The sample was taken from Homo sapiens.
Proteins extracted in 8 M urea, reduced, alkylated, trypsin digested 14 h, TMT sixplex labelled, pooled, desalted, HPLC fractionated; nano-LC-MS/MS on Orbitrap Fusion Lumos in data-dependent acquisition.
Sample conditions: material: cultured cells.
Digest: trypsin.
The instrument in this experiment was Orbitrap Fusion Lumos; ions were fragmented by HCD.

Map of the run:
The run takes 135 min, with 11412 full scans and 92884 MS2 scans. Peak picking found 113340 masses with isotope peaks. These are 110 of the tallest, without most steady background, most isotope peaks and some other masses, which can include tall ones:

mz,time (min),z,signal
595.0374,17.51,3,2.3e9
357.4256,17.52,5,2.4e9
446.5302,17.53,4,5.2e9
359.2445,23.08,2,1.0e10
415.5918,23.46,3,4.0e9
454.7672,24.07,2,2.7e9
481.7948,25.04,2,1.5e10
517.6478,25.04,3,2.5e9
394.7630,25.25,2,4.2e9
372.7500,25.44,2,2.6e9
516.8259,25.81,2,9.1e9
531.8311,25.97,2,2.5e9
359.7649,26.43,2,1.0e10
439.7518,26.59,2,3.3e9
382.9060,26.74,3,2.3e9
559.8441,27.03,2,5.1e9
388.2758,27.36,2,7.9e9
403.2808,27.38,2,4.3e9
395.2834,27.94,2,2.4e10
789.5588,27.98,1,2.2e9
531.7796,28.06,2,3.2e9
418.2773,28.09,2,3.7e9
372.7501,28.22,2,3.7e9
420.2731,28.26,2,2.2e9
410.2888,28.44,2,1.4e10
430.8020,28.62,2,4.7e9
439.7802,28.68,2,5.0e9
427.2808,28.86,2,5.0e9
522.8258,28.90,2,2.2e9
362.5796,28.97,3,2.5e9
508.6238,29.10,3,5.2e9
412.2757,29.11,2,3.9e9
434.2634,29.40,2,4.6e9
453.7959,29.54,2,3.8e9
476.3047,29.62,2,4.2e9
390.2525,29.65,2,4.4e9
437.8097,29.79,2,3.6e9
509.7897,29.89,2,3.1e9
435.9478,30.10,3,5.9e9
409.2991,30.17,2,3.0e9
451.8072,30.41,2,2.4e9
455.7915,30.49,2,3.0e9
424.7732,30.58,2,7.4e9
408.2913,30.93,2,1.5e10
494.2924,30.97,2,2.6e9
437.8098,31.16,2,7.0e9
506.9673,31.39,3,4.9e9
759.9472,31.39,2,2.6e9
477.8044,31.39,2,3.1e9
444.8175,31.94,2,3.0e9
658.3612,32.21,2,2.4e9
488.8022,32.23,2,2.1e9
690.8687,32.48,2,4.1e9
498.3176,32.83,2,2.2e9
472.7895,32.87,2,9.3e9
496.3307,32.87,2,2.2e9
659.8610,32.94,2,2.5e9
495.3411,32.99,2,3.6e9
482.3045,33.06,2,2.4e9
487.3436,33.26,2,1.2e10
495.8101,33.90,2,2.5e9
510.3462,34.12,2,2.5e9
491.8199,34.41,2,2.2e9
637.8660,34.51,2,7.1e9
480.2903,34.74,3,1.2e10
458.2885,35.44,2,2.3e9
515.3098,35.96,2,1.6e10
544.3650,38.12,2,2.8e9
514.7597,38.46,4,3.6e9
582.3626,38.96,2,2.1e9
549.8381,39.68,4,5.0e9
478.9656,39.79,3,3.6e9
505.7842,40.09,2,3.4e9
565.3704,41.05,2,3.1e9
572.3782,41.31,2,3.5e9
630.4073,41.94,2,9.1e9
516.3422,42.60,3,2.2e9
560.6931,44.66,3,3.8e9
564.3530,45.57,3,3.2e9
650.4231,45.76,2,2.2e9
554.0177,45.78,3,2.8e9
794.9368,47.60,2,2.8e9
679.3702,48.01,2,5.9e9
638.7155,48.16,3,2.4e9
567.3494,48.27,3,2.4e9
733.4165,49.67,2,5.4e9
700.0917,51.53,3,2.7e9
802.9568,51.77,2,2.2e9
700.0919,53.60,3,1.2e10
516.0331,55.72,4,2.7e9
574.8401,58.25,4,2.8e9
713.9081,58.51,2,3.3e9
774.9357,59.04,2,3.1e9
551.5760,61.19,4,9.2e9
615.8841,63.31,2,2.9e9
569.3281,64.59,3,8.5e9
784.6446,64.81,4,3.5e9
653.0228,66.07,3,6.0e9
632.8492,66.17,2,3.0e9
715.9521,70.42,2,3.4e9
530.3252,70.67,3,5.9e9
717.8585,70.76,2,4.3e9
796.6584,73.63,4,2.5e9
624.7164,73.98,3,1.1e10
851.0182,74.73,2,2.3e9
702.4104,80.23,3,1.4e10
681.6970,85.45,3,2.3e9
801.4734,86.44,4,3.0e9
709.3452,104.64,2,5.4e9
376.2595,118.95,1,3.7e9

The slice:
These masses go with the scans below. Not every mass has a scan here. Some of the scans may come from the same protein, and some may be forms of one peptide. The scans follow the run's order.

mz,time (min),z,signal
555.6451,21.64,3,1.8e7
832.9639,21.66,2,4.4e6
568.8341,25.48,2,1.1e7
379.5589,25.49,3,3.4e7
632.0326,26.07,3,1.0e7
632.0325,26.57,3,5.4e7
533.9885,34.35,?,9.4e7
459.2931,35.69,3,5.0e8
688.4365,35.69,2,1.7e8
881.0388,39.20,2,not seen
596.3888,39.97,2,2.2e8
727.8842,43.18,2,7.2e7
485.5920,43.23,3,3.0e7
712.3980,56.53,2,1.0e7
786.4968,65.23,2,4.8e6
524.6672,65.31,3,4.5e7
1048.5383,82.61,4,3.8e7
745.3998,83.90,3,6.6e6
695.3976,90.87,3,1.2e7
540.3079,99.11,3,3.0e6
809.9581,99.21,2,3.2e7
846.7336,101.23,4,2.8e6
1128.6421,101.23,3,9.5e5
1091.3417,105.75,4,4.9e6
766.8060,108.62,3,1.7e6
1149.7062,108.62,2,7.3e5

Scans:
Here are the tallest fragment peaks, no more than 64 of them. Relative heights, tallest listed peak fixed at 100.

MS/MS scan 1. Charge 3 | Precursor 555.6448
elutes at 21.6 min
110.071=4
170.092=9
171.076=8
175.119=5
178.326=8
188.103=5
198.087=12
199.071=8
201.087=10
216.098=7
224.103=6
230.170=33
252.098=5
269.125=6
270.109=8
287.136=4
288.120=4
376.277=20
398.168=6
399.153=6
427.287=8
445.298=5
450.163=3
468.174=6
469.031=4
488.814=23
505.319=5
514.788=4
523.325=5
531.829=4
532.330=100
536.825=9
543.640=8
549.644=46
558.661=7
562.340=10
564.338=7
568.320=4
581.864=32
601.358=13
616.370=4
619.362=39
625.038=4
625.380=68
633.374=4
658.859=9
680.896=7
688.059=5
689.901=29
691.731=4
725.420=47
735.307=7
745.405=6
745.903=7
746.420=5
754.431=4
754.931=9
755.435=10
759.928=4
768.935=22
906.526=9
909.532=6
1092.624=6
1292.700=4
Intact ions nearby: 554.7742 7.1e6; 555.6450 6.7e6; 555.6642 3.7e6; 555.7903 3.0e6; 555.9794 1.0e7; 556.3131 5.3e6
Plausible peptides: {"QSAESVSK[TMT6plex]GGEK[TMT6plex]": "99%"}
Fragment matches: a2 = 188.103, b2-H2O = 198.087, b2-NH3 = 199.071, int(AE) = 201.087, b2 = 216.098, tag ion = 230.170, b3-H2O = 269.125, b3-NH3 = 270.109, b3 = 287.136, int(SAE) = 288.120, y1 = 376.277, b4-H2O = 398.168, b4-NH3 = 399.153, int(SK[TMT6plex]-H2O) = 427.287, int(SK[TMT6plex]) = 445.298, y5++ = 488.814, y2 = 505.319, b8-H2O++ = 514.788, y6-H2O++ = 523.325, y6++ = 532.330, prec-H2O+++ = 549.644, y3 = 562.340, y7++ = 581.864, y8-H2O++ = 616.370, y4 = 619.362, y8++ = 625.380, y9-H2O++ = 680.896, y9++ = 689.901, y10++ = 725.420, y11-H2O++ = 759.928, y11++ = 768.935

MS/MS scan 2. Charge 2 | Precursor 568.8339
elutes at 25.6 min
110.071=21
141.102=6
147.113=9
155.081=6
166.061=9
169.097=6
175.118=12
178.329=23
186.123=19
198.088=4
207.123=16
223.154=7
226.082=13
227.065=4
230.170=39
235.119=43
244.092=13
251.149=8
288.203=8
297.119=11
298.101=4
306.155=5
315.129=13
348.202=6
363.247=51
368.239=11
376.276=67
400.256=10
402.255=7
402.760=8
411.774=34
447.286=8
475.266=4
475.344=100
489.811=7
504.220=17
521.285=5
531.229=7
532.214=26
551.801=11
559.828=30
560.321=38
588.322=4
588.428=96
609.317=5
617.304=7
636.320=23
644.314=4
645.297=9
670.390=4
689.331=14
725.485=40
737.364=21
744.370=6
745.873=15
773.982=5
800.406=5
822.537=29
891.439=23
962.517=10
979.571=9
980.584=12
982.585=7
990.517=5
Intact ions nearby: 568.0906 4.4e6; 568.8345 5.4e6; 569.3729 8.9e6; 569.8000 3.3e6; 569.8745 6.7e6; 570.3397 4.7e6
Plausible peptides: {"QDAPHLVK[TMT6plex]": "99%"}
Fragment matches: immonium H = 110.071, int(AP-CO) = 141.102, int(AP) = 169.097, int(PH-CO) = 207.123, int(HL-CO) = 223.154, b2-H2O = 226.082, b2-NH3 = 227.065, tag ion = 230.170, int(PH) = 235.119, b2 = 244.092, int(HL) = 251.149, b3-H2O = 297.119, b3-NH3 = 298.101, int(APH) = 306.155, b3 = 315.129, int(PHL) = 348.202, y4++ = 363.247, y1 = 376.276, y5++ = 411.774, y2 = 475.344, b5-H2O = 531.229, b5-NH3 = 532.214, prec-H2O++ = 559.828, prec-NH3++ = 560.321, y3 = 588.428, b6-H2O = 644.314, b6-NH3 = 645.297, y4 = 725.485, b7-NH3 = 744.370, y5 = 822.537

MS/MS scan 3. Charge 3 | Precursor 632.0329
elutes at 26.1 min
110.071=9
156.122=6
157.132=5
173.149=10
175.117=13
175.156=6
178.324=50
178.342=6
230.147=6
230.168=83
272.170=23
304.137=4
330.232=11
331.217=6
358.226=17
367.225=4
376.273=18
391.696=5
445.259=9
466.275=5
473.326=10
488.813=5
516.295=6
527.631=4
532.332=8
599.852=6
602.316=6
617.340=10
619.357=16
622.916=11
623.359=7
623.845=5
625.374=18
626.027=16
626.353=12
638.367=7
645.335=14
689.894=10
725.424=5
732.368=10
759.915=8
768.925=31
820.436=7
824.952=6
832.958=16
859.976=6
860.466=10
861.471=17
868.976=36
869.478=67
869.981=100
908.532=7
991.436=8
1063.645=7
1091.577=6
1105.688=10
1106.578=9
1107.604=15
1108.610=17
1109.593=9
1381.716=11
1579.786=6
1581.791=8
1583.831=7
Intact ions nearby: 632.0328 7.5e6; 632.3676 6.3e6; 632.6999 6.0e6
Relative to scan 1, the neutral mass is about 229.16 Da heavier. The peaks in common include scan 1's y1, y4, y5++, y6++, y8++, y9++, y10++ and y11++. Moved by the same mass: scan 1's b2 to 445.259, b3 to 516.295.
Plausible peptides: {"[TMT6plex]-QSAESVSK[TMT6plex]GGEK[TMT6plex]": "99%"}
Fragment matches: tag ion = 230.168, a1 = 330.232, b1 = 358.226, y1 = 376.273, b2 = 445.259, y5++ = 488.813, b3 = 516.295, y6++ = 532.332, a4 = 617.340, y4 = 619.357, y8++ = 625.374, prec-H2O+++ = 626.027, prec-NH3+++ = 626.353, b8++ = 638.367, b4 = 645.335, y9++ = 689.894, y10++ = 725.424, b5 = 732.368, b11++ = 759.915, y11++ = 768.925, y6 = 1063.645

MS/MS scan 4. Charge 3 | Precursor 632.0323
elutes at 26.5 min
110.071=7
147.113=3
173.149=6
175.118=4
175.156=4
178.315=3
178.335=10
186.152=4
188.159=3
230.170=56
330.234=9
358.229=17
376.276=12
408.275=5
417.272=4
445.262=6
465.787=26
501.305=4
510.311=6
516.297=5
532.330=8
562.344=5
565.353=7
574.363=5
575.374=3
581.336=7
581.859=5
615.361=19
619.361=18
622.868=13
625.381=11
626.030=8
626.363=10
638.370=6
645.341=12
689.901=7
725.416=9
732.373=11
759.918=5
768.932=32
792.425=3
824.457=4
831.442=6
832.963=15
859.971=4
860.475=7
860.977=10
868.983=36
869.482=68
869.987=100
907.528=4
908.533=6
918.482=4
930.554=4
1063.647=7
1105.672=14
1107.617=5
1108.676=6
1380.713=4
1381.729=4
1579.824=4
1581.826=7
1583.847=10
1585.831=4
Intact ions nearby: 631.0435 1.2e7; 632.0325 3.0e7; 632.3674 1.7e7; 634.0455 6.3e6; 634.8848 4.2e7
The same precursor as scan 3 and at about the same time. Shared peaks include scan 3's y1, y4, y6, y6++, y8++, y9++, y10++ and y11++.
Plausible peptides: {"[TMT6plex]-QSAESVSK[TMT6plex]GGEK[TMT6plex]": "99%"}
Fragment matches: tag ion = 230.170, a1 = 330.234, b1 = 358.229, y1 = 376.276, b2 = 445.262, b3 = 516.297, y6++ = 532.330, y3 = 562.344, y7++ = 581.859, y4 = 619.361, y8++ = 625.381, prec-H2O+++ = 626.030, prec-NH3+++ = 626.363, b8++ = 638.370, b4 = 645.341, y9++ = 689.901, y10++ = 725.416, b5 = 732.373, b11++ = 759.918, y11++ = 768.932, b6 = 831.442, b7 = 918.482, y6 = 1063.647

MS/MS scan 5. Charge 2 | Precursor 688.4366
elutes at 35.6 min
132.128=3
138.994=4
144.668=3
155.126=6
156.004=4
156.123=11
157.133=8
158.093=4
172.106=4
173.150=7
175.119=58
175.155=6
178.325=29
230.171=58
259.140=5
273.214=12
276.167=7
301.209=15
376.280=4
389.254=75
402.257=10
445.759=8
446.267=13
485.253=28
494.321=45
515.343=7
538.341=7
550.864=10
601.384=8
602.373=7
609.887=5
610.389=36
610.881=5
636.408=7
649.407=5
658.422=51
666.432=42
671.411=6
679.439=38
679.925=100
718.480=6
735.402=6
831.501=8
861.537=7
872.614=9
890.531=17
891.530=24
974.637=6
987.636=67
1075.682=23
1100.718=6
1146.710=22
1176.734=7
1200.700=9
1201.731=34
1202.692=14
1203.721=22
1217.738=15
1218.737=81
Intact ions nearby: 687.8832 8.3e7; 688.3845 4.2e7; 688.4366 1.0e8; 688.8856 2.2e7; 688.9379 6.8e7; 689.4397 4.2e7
Plausible peptides: {"[TMT6plex]-ATLK[TMT6plex]DITR": "99%"}
Fragment matches: y1-NH3 = 158.093, y1 = 175.119, tag ion = 230.171, y2-NH3 = 259.140, a1 = 273.214, y2 = 276.167, b1 = 301.209, y3 = 389.254, b2 = 402.257, b5++ = 494.321, b3 = 515.343, y7++ = 538.341, b6++ = 550.864, b7++ = 601.384, prec-H2O++ = 679.439, prec-NH3++ = 679.925, y5 = 861.537, b4 = 872.614, y6 = 974.637, b5 = 987.636, y7 = 1075.682, b6 = 1100.718

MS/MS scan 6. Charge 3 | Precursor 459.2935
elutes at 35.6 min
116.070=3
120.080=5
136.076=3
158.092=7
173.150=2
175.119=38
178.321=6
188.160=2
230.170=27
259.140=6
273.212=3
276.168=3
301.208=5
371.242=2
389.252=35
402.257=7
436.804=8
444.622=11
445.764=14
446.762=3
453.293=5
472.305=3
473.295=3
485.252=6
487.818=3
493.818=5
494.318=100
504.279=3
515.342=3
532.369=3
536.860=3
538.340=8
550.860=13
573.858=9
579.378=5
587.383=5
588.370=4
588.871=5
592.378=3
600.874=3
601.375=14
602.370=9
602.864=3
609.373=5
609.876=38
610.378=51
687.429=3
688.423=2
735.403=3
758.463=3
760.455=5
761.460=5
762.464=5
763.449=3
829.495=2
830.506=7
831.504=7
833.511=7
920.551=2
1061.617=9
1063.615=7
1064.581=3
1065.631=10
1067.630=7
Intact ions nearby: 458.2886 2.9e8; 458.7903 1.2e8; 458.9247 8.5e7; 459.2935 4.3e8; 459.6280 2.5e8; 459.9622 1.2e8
The same neutral mass as scan 5, at another charge and at about the same time. Shared peaks include scan 5's b2, b3, b5++, b6++, y1, y2, y3 and y7++.
Plausible peptides: {"[TMT6plex]-ATLK[TMT6plex]DITR": "99%"}
Fragment matches: y1-NH3 = 158.092, y1 = 175.119, tag ion = 230.170, y2-NH3 = 259.140, a1 = 273.212, y2 = 276.168, b1 = 301.208, y3-H2O = 371.242, y3 = 389.252, b2 = 402.257, b4++ = 436.804, prec-H2O+++ = 453.293, int(K[TMT6plex]D) = 473.295, y6++ = 487.818, b5++ = 494.318, y4 = 504.279, b3 = 515.342, y7++ = 538.340, b6++ = 550.860, b7-H2O++ = 592.378, int(TLK[TMT6plex]D) = 687.429

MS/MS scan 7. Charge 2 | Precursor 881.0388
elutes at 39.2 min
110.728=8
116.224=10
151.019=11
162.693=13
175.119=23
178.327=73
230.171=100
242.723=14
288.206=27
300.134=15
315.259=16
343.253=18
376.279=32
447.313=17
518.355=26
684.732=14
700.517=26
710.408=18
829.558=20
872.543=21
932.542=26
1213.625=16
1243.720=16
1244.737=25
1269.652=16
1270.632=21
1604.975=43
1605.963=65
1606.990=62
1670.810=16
Plausible peptides: {"[TMT6plex]-IK[TMT6plex]EGVEEAAK[TMT6plex]": "99%"}
Fragment matches: tag ion = 230.171, a1 = 315.259, b1 = 343.253, y1 = 376.279, y2 = 447.313, y3 = 518.355, b2 = 700.517, b3 = 829.558, prec-NH3++ = 872.543, y7 = 932.542, b7 = 1243.720

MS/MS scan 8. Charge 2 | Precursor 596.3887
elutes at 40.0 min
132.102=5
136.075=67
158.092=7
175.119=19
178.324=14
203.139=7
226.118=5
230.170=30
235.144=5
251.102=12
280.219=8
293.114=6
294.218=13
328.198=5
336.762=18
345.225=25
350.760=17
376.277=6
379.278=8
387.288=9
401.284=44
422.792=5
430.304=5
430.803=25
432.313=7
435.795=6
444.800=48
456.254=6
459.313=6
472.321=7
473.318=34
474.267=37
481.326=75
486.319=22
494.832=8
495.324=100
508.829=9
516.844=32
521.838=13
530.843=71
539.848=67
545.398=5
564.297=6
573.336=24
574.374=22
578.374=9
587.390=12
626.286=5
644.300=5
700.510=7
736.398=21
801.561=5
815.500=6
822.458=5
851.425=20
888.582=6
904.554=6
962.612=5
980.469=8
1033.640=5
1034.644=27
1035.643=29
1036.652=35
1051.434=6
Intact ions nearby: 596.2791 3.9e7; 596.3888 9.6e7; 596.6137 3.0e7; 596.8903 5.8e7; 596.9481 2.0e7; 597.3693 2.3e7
Plausible peptides: {"[TMT6plex]-K[TMT6plex]ITSTAL": "50%"}
Fragment matches: y1 = 132.102, y2 = 203.139, tag ion = 230.170, b4-H2O++ = 435.795, b4++ = 444.800, b5-H2O++ = 486.319, b5++ = 495.324, b6-H2O++ = 521.838, b6++ = 530.843, prec-H2O++ = 587.390, b2 = 700.510, b3 = 801.561

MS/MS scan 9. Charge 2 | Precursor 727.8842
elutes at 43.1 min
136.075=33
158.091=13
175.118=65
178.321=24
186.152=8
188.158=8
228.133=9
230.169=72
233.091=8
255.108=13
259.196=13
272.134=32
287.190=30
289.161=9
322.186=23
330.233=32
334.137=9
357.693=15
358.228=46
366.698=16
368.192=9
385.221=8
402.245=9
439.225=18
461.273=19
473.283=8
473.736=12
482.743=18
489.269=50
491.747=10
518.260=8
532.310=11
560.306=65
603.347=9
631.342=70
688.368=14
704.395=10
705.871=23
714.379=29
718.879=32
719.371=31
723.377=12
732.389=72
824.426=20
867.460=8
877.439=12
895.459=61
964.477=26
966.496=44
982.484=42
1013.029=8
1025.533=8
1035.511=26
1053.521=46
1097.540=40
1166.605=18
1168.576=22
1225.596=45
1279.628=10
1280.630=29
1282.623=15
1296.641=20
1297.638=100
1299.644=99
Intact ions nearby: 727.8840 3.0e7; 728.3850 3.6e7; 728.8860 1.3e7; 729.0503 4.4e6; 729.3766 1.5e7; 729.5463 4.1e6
Plausible peptides: {"[TMT6plex]-GAMAATYSALNR": "99%"}
Fragment matches: immonium Y = 136.075, y1-NH3 = 158.091, y1 = 175.118, int(LN) = 228.133, tag ion = 230.169, a1 = 259.196, y2-NH3 = 272.134, b1 = 287.190, y2 = 289.161, a2 = 330.233, b2 = 358.228, y3-NH3 = 385.221, y3 = 402.245, y8-H2O++ = 439.225, a3 = 461.273, y4 = 473.283, b3 = 489.269, a4 = 532.310, b4 = 560.306, a5 = 603.347, b5 = 631.342, a6 = 704.395, b6-H2O = 714.379, prec-H2O++ = 718.879, prec-NH3++ = 719.371, y6 = 723.377, b6 = 732.389, y7 = 824.426, a7 = 867.460, b7-H2O = 877.439, b7 = 895.459, b8-H2O = 964.477, y9 = 966.496, b8 = 982.484, a9 = 1025.533, b9-H2O = 1035.511, b9 = 1053.521, y10 = 1097.540, b10 = 1166.605, y11 = 1168.576

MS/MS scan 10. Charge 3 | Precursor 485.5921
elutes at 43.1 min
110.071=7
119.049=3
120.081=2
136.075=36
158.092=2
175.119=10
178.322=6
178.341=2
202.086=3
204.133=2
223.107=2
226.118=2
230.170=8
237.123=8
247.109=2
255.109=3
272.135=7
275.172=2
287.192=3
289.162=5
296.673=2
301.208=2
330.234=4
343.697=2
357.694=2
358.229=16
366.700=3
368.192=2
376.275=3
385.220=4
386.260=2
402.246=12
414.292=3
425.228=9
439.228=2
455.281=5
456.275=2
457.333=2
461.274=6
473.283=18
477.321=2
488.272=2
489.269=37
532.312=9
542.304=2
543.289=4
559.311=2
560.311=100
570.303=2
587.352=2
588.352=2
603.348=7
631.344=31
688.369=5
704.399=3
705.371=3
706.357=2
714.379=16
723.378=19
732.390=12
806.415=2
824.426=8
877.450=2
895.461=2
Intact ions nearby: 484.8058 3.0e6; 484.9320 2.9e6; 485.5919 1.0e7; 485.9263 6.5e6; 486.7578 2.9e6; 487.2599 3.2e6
The same neutral mass as scan 9, at another charge and at about the same time. The peaks in common include scan 9's b6, b7, y1, y2, y3, y4, y6 and y7.
Plausible peptides: {"[TMT6plex]-GAMAATYSALNR": "99%"}
Fragment matches: immonium Y = 136.075, y1-NH3 = 158.092, y1 = 175.119, tag ion = 230.170, y2-NH3 = 272.135, b1 = 287.192, y2 = 289.162, a2 = 330.234, b2 = 358.229, y3-NH3 = 385.220, y3 = 402.246, y8-H2O++ = 439.228, a3 = 461.274, y4 = 473.283, b3 = 489.269, a4 = 532.312, y5-NH3 = 543.289, b4 = 560.311, a5 = 603.348, b5 = 631.344, a6 = 704.399, y6-H2O = 705.371, y6-NH3 = 706.357, b6-H2O = 714.379, y6 = 723.378, b6 = 732.390, y7-H2O = 806.415, y7 = 824.426, b7-H2O = 877.450, b7 = 895.461

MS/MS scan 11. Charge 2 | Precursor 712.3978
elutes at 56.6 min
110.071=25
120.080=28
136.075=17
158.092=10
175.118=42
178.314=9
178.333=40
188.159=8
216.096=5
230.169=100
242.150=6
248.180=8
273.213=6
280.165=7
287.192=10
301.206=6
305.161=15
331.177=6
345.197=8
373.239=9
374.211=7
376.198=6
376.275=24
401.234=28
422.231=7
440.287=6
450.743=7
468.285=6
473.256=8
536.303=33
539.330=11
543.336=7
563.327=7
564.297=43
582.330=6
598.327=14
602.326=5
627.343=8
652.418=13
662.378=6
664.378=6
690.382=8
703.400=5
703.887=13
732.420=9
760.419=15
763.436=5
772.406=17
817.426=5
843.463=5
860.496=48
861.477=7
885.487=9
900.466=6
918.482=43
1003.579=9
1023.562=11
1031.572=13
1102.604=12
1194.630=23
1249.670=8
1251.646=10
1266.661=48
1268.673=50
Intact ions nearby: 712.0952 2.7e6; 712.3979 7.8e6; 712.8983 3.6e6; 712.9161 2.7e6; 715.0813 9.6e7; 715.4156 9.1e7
Plausible peptides: {"[TMT6plex]-GNYPVTGLAFR": "99%"}
Fragment matches: immonium F = 120.080, immonium Y = 136.075, y1-NH3 = 158.092, y1 = 175.118, tag ion = 230.169, int(GLA) = 242.150, b1 = 287.192, y2-NH3 = 305.161, a2 = 373.239, y3-NH3 = 376.198, b2 = 401.234, a3 = 536.303, y5 = 563.327, b3 = 564.297, y6 = 664.378, prec-H2O++ = 703.400, prec-NH3++ = 703.887, a5 = 732.420, b5 = 760.419, y7 = 763.436, b6-H2O = 843.463, y8 = 860.496, b7-H2O = 900.466, b7 = 918.482, a8 = 1003.579, y9 = 1023.562, b8 = 1031.572, b9 = 1102.604, b10 = 1249.670

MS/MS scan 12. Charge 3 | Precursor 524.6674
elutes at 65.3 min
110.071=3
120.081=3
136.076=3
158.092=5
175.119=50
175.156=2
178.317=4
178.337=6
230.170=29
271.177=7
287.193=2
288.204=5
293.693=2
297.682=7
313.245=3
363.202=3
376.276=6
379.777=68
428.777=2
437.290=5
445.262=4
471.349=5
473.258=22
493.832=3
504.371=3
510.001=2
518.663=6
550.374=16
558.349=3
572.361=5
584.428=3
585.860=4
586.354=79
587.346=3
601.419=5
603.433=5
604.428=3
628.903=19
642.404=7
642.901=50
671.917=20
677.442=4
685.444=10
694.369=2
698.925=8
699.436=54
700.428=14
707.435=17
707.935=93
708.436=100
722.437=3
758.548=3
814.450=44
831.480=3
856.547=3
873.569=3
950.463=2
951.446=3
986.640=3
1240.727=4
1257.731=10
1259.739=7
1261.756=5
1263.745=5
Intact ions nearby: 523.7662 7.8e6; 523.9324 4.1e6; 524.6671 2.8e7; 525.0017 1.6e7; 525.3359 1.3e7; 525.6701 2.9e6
Plausible peptides: {"[TMT6plex]-GGELLDK[TMT6plex]ILR": "99%"}
Fragment matches: y1-NH3 = 158.092, y1 = 175.119, tag ion = 230.170, y2-NH3 = 271.177, b1 = 287.193, y2 = 288.204, y4++ = 379.777, y5-NH3++ = 428.777, y5++ = 437.290, a3 = 445.262, int(K[TMT6plex]I) = 471.349, b3 = 473.258, y6++ = 493.832, prec-H2O+++ = 518.663, y7++ = 550.374, b7++ = 586.354, b8++ = 642.901, y4 = 758.548, b6 = 814.450, y5-NH3 = 856.547, y5 = 873.569

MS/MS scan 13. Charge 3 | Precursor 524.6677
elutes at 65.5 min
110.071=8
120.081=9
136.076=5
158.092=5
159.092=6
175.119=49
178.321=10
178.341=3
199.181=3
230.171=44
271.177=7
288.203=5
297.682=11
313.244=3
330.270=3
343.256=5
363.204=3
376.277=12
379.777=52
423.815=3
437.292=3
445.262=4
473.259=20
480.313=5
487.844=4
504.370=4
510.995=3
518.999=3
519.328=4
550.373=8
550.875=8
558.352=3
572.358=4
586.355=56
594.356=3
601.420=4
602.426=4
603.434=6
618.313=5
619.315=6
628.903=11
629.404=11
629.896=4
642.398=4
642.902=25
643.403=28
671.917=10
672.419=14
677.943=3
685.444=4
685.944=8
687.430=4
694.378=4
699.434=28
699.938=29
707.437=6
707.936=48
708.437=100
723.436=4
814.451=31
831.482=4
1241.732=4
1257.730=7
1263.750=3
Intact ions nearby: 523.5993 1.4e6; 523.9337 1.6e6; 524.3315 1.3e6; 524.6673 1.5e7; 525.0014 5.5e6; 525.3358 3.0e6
Same precursor as scan 12 and at about the same time. The peaks in common include that scan's b6, b7++, b8++, y1, y2, y4++, y5++ and y7++.
Plausible peptides: {"[TMT6plex]-GGELLDK[TMT6plex]ILR": "99%"}
Fragment matches: y1-NH3 = 158.092, y1 = 175.119, tag ion = 230.171, y2-NH3 = 271.177, y2 = 288.203, y4++ = 379.777, y5++ = 437.292, a3 = 445.262, b3 = 473.259, prec-NH3+++ = 518.999, prec-NH3+++ M+1 = 519.328, y7++ = 550.373, y7++ M+1 = 550.875, b7++ = 586.355, b8++ = 642.902, y9++ = 643.403, b5 = 699.434, b6 = 814.451

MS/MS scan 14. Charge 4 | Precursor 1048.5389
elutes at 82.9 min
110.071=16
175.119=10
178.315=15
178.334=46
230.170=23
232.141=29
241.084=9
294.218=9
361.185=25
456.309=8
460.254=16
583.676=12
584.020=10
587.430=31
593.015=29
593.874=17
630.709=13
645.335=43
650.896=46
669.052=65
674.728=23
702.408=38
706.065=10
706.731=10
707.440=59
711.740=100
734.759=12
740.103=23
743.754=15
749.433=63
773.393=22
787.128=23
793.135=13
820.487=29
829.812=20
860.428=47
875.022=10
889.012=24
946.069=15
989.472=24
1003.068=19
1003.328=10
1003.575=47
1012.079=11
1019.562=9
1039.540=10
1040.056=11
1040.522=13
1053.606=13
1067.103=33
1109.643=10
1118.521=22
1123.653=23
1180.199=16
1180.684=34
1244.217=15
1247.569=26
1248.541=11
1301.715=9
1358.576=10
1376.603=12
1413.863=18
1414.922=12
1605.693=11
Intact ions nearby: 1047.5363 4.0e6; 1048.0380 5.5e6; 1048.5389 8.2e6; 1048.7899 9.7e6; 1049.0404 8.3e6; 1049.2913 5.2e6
Plausible peptides: {"[TMT6plex]-K[TMT6plex]PLNFQNLPEHLDQLLQVDNEEEESQGQVEGR": "99%"}
Fragment matches: immonium H = 110.071, y1 = 175.119, tag ion = 230.170, y2 = 232.141, b1++ = 294.218, y3 = 361.185, b4++ = 456.309, y4 = 460.254, b1 = 587.430, b11+++ = 593.015, b6++ = 593.874, b12+++ = 630.709, y6 = 645.335, b7++ = 650.896, b13+++ = 669.052, b8++ = 707.440, b14+++ = 711.740, b15+++ = 749.433, y7 = 773.393, b16+++ = 787.128, b10++ = 820.487, b17+++ = 829.812, y8 = 860.428, b11++ = 889.012, y9 = 989.472, b13++ = 1003.068, b14++ = 1067.103, y10 = 1118.521, b15++ = 1123.653, b16++ = 1180.199, b17++ = 1244.217, y11 = 1247.569, y12-H2O = 1358.576, y12 = 1376.603, b8 = 1413.863

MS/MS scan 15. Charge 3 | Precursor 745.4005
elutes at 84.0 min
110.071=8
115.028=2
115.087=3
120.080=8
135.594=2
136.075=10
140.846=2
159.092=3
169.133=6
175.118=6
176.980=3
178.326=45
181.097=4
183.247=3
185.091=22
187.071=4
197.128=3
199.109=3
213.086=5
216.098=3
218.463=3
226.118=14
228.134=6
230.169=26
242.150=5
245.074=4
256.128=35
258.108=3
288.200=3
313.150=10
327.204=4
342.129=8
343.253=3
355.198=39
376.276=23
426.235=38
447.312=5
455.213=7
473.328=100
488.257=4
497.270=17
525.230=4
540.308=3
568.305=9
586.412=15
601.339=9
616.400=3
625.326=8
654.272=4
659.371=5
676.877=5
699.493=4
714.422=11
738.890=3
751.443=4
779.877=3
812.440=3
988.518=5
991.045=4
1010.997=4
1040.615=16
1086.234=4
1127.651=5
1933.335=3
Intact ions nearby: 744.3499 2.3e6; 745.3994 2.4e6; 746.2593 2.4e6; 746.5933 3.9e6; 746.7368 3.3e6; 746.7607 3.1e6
Plausible peptides: {"[Acetyl]-AAAVAAAGAGEPQSPDELLPK[TMT6plex]": "99%"}
Fragment matches: b2 = 185.091, int(GE) = 187.071, int(PD) = 213.086, int(QS) = 216.098, int(PQ) = 226.118, a3 = 228.134, tag ion = 230.169, int(AAV) = 242.150, int(DE) = 245.074, b3 = 256.128, int(AGE) = 258.108, int(PQS) = 313.150, a4 = 327.204, int(PDE) = 342.129, b4 = 355.198, y1 = 376.276, b5 = 426.235, int(PDEL) = 455.213, y2 = 473.328, b6 = 497.270, int(PQSPD) = 525.230, b7 = 568.305, y3 = 586.412, b8 = 625.326, int(PQSPDE) = 654.272, y10++ = 676.877, y4 = 699.493, y7 = 1040.615, y8 = 1127.651

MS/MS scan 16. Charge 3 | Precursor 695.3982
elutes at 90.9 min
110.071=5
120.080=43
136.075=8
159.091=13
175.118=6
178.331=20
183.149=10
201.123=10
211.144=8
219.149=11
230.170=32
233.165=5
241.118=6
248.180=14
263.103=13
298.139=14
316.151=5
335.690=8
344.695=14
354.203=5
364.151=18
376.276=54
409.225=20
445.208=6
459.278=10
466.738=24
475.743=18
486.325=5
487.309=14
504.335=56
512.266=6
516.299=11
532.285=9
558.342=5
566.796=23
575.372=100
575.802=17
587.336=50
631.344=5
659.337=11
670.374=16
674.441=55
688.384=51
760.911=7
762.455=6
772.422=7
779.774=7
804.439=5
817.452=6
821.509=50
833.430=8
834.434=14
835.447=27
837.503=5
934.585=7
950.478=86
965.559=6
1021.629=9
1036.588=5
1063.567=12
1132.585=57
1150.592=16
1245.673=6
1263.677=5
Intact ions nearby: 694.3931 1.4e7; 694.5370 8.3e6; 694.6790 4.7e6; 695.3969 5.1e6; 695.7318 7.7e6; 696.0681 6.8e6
Plausible peptides: {"[TMT6plex]-SAAGATFDLSLFVAQK[TMT6plex]": "99%"}
Fragment matches: immonium F = 120.080, int(LS) = 201.123, tag ion = 230.170, int(FD) = 263.103, int(DLS-H2O) = 298.139, int(DLS) = 316.151, int(TFD) = 364.151, y1 = 376.276, b3 = 459.278, y2-H2O = 486.325, y2-NH3 = 487.309, y2 = 504.335, b4 = 516.299, y3-NH3 = 558.342, y3 = 575.372, b5 = 587.336, b6-H2O = 670.374, y4 = 674.441, b6 = 688.384, y5 = 821.509, b7 = 835.447, y6 = 934.585, b8 = 950.478, y7 = 1021.629, b9 = 1063.567, b10-H2O = 1132.585, b10 = 1150.592, b11-H2O = 1245.673, b11 = 1263.677

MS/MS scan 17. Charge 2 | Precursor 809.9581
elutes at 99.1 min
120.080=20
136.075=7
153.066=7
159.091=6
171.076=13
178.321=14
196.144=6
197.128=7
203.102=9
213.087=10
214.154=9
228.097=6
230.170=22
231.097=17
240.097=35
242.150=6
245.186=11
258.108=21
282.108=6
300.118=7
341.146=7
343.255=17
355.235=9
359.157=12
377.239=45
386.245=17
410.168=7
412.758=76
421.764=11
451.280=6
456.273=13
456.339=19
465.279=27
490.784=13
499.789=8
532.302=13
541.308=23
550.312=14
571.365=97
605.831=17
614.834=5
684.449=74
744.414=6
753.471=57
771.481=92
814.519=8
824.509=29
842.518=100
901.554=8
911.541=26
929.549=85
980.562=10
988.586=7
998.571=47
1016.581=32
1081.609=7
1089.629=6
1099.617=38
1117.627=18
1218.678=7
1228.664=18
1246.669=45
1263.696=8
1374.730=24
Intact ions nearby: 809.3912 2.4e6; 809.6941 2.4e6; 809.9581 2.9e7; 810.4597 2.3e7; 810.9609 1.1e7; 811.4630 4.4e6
Plausible peptides: {"[TMT6plex]-LLDISASSTEQIL": "99%"}
Fragment matches: int(TE-CO) = 203.102, int(TE-H2O) = 213.087, int(QI-CO) = 214.154, tag ion = 230.170, int(TE) = 231.097, int(EQ-H2O) = 240.097, int(QI) = 242.150, y2 = 245.186, int(EQ) = 258.108, int(TEQ-H2O) = 341.146, b1 = 343.255, y3-H2O = 355.235, int(TEQ) = 359.157, b2 = 456.339, b3 = 571.365, b4 = 684.449, b5-H2O = 753.471, b5 = 771.481, a6 = 814.519, b6-H2O = 824.509, b6 = 842.518, a7 = 901.554, b7-H2O = 911.541, b7 = 929.549, a8 = 988.586, b8-H2O = 998.571, b8 = 1016.581, a9 = 1089.629, b9-H2O = 1099.617, b9 = 1117.627, a10 = 1218.678, b10-H2O = 1228.664, b10 = 1246.669, b11 = 1374.730

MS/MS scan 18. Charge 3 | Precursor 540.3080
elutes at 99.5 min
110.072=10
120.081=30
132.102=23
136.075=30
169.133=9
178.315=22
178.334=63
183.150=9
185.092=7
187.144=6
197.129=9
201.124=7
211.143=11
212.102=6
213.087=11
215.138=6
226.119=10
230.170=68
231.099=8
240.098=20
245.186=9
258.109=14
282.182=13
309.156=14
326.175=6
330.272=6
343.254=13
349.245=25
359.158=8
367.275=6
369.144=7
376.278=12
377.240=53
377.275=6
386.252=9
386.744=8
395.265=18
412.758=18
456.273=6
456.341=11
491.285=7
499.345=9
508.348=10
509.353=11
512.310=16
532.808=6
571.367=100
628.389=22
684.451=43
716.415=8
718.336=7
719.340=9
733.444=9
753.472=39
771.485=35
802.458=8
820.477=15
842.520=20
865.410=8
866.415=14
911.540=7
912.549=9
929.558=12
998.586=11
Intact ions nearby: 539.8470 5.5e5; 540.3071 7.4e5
Same neutral mass as scan 17, in a different charge state and at about the same time. The peaks in common include that scan's b1, b2, b3, b4, b5, b6, b7 and y2.
Plausible peptides: {"[TMT6plex]-LLDISASSTEQIL": "99%"}
Fragment matches: y1 = 132.102, tag ion = 230.170, y2 = 245.186, b1 = 343.254, int(TEQ) = 359.158, b2 = 456.341, b3 = 571.367, b4 = 684.451, b5-H2O = 753.472, b5 = 771.485, b6 = 842.520, b7-H2O = 911.540, b7 = 929.558, b8-H2O = 998.586

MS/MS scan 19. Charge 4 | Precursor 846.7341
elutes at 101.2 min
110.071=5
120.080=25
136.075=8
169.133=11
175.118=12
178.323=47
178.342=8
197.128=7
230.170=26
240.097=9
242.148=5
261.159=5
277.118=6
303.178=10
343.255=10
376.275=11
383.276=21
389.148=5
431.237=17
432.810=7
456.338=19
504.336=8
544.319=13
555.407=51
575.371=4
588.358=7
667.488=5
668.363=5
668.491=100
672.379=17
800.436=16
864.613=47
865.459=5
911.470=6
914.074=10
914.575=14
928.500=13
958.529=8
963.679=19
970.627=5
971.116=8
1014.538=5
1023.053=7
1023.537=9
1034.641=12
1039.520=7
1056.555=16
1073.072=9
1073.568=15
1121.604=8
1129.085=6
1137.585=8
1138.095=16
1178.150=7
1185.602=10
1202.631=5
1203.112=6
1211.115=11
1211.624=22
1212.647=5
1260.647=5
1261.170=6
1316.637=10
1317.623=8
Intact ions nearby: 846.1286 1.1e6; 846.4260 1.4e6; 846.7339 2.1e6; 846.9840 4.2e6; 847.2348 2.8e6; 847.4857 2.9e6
Plausible peptides: {"[TMT6plex]-ILVLPVVFETEK[TMT6plex]LQMEQQQQLQQR": "99%"}
Fragment matches: immonium F = 120.080, int(PV-CO) = 169.133, y1 = 175.118, int(PV) = 197.128, tag ion = 230.170, int(LQ) = 242.148, int(FE) = 277.118, y2 = 303.178, b1 = 343.255, int(QME) = 389.148, y3 = 431.237, b2 = 456.338, y4 = 544.319, b3 = 555.407, int(TEK[TMT6plex]) = 588.358, b4 = 668.491, y5 = 672.379, y6 = 800.436, b6 = 864.613, y7-NH3 = 911.470, b12++ = 914.074, b12++ M+1 = 914.575, y7 = 928.500, b7 = 963.679, b13++ = 970.627, b14++ = 1034.641, y8-NH3 = 1039.520, y8 = 1056.555, y15++ = 1073.072, y15++ M+1 = 1073.568, y16-NH3++ = 1129.085, y16++ = 1137.585, y16++ M+1 = 1138.095, y9 = 1185.602, y17++ = 1211.115, y17++ M+1 = 1211.624, y18++ = 1260.647, y10 = 1316.637

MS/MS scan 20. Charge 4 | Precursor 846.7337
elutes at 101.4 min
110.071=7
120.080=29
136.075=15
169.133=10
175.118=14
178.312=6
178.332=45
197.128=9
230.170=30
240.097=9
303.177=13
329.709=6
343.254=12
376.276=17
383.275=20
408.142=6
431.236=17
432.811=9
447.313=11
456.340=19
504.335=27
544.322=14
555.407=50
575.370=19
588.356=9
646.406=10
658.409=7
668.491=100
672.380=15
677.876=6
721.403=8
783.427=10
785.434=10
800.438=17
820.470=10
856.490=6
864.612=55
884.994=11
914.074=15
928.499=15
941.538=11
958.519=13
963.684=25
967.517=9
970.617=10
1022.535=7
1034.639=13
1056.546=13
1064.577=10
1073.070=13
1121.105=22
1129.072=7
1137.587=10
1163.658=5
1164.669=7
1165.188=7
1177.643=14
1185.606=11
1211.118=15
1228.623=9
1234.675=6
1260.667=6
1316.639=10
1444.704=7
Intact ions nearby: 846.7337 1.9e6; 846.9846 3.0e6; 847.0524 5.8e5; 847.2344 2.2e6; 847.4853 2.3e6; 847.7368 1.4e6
The same precursor as scan 19 and at about the same time. The peaks in common include scan 19's y7, y8, y9, y10, y15++, y16++, y17++ and y18++.
Plausible peptides: {"[TMT6plex]-ILVLPVVFETEK[TMT6plex]LQMEQQQQLQQR": "99%"}
Fragment matches: immonium F = 120.080, int(PV-CO) = 169.133, y1 = 175.118, int(PV) = 197.128, tag ion = 230.170, y2 = 303.177, b1 = 343.254, y3 = 431.236, b2 = 456.340, y4 = 544.322, b3 = 555.407, int(TEK[TMT6plex]) = 588.356, b4 = 668.491, y5 = 672.380, y6 = 800.438, b6 = 864.612, b12++ = 914.074, y7 = 928.499, b7 = 963.684, b13++ = 970.617, y14++ = 1022.535, b14++ = 1034.639, y8 = 1056.546, y15++ = 1073.070, y16-NH3++ = 1129.072, y16++ = 1137.587, b16++ = 1164.669, y9 = 1185.606, y17++ = 1211.118, y18++ = 1260.667, y10 = 1316.639, y11 = 1444.704

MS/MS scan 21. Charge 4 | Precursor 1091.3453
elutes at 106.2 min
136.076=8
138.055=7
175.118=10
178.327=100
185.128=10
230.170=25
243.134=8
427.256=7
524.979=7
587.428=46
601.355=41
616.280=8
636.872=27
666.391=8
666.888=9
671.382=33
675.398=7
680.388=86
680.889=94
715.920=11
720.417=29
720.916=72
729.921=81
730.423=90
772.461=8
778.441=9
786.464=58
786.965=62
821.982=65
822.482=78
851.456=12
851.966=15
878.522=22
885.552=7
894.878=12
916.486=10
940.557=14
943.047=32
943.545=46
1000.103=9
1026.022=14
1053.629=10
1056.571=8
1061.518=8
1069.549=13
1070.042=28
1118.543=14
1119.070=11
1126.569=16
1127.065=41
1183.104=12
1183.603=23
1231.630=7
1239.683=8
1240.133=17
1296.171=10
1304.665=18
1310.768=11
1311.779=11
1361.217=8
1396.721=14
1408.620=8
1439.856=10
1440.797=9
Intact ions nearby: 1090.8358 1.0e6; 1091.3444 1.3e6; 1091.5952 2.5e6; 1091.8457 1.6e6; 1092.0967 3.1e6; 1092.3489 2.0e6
Plausible peptides: {"[TMT6plex]-K[TMT6plex]PPTFGDASVIALELLNSGYEFDEGSIIFNK[TMT6plex]FR": "99%"}
Fragment matches: immonium Y = 136.076, y1 = 175.118, int(IA) = 185.128, tag ion = 230.170, int(LE) = 243.134, int(IALE) = 427.256, b1 = 587.428, b7++ = 601.355, b8++ = 636.872, b9-H2O++ = 671.382, b9++ = 680.388, b9++ M+1 = 680.889, y10++ = 720.417, b10-H2O++ = 720.916, b10++ = 729.921, b10++ M+1 = 730.423, b11++ = 786.464, b11++ M+1 = 786.965, b12++ = 821.982, b12++ M+1 = 822.482, y12++ = 851.456, b13++ = 878.522, y5 = 940.557, b14++ = 943.047, b14++ M+1 = 943.545, y15++ = 1026.022, y6 = 1053.629, y16++ = 1069.549, y16++ M+1 = 1070.042, y17++ = 1126.569, y17++ M+1 = 1127.065, y18++ = 1183.104, y18++ M+1 = 1183.603, y9 = 1310.768, y9 M+1 = 1311.779

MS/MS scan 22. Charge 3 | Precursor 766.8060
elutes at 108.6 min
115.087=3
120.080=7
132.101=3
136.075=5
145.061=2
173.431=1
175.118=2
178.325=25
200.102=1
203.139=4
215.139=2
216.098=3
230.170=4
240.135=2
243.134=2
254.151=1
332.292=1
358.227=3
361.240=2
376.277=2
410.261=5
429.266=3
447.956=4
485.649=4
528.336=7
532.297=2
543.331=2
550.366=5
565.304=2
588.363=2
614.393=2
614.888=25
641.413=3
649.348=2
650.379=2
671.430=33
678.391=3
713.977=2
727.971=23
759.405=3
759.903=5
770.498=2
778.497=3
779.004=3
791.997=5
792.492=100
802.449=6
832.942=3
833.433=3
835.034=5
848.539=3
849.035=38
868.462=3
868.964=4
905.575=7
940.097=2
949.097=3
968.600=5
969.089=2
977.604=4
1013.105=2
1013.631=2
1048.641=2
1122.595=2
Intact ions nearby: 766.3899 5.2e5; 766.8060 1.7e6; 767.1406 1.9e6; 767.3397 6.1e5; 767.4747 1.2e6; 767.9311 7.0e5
Plausible peptides: {"[TMT6plex]-QAVITK[TMT6plex]ELIEIISGAAAL": "99%"}
Fragment matches: y1 = 132.101, int(SG) = 145.061, int(GAA) = 200.102, y2 = 203.139, int(IT) = 215.139, int(SGA) = 216.098, tag ion = 230.170, int(EL) = 243.134, b1 = 358.227, b2 = 429.266, b3 = 528.336, b6++ = 550.366, b7++ = 614.888, b4 = 641.413, b8++ = 671.430, b9++ = 727.971, b10++ = 792.492, b11++ = 849.035, b12++ = 905.575, b13++ = 949.097, b14-H2O++ = 968.600, b14-NH3++ = 969.089, b14++ = 977.604, b16++ = 1048.641

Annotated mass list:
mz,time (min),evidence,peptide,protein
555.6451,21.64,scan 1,QSAESVSK[TMT6plex]GGEK[TMT6plex],TIMM44
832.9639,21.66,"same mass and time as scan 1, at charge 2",QSAESVSK[TMT6plex]GGEK[TMT6plex],TIMM44
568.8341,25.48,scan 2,QDAPHLVK[TMT6plex],RPS6KA3
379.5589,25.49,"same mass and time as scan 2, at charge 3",QDAPHLVK[TMT6plex],RPS6KA3
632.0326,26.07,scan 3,[TMT6plex]-QSAESVSK[TMT6plex]GGEK[TMT6plex],TIMM44
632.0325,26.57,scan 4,[TMT6plex]-QSAESVSK[TMT6plex]GGEK[TMT6plex],TIMM44
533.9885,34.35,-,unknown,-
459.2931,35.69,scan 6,[TMT6plex]-ATLK[TMT6plex]DITR,ATP5F1C
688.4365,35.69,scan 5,[TMT6plex]-ATLK[TMT6plex]DITR,ATP5F1C
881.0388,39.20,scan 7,[TMT6plex]-IK[TMT6plex]EGVEEAAK[TMT6plex],TIMM44
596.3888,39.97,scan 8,[TMT6plex]-K[TMT6plex]ITSTAL (uncertain),"RPS6KA3, if the peptide is right"
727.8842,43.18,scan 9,[TMT6plex]-GAMAATYSALNR,RPS6KA3
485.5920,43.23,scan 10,[TMT6plex]-GAMAATYSALNR,RPS6KA3
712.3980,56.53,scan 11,[TMT6plex]-GNYPVTGLAFR,VPS11
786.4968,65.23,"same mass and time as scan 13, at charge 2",[TMT6plex]-GGELLDK[TMT6plex]ILR,RPS6KA3 (or a close relative)
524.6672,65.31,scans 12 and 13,[TMT6plex]-GGELLDK[TMT6plex]ILR,RPS6KA3 (or a close relative)
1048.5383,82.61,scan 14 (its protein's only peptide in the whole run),[TMT6plex]-K[TMT6plex]PLNFQNLPEHLDQLLQVDNEEEESQGQVEGR,RNF123 (rests on one peptide)
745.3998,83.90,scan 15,[Acetyl]-AAAVAAAGAGEPQSPDELLPK[TMT6plex],TOMM22
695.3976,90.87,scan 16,[TMT6plex]-SAAGATFDLSLFVAQK[TMT6plex],TOMM22
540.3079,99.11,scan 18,[TMT6plex]-LLDISASSTEQIL,TIMM44
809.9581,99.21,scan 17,[TMT6plex]-LLDISASSTEQIL,TIMM44
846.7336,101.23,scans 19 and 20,[TMT6plex]-ILVLPVVFETEK[TMT6plex]LQMEQQQQLQQR,TOMM22
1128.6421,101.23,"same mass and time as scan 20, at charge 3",[TMT6plex]-ILVLPVVFETEK[TMT6plex]LQMEQQQQLQQR,TOMM22
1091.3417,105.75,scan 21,[TMT6plex]-K[TMT6plex]PPTFGDASVIALELLNSGYEFDEGSIIFNK[TMT6plex]FR,ATP5F1C
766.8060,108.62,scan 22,[TMT6plex]-QAVITK[TMT6plex]ELIEIISGAAAL,ATP5F1C
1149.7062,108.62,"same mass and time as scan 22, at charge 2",[TMT6plex]-QAVITK[TMT6plex]ELIEIISGAAAL,ATP5F1C

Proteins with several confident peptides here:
- Scans 1, 3, 4, 7, 17 and 18: 3 peptides of Mitochondrial import inner membrane translocase subunit TIM44 (TIMM44, O43615). These scans cover residues 145-154, 158-169 and 440-452 of its 452 residues.
- Scans 2, 9, 10, 12 and 13: 3 peptides of Ribosomal protein S6 kinase alpha-3 (RPS6KA3, P51812). These scans cover residues 498-507 and 693-712 of its 740 residues. 1 of the peptides could also come from a close relative. Scan 8 may belong here too.
- Scans 5, 6, 21 and 22: 3 peptides of ATP synthase F(1) complex subunit gamma, mitochondrial (ATP5F1C, P36542). These scans cover residues 26-33, 159-191 and 280-297 of its 298 residues.
- Scans 15, 16, 19 and 20: 3 peptides of Mitochondrial import receptor subunit TOM22 homolog (TOMM22, Q9NS69). These scans cover residues 2-22, 61-76 and 94-117 of its 142 residues.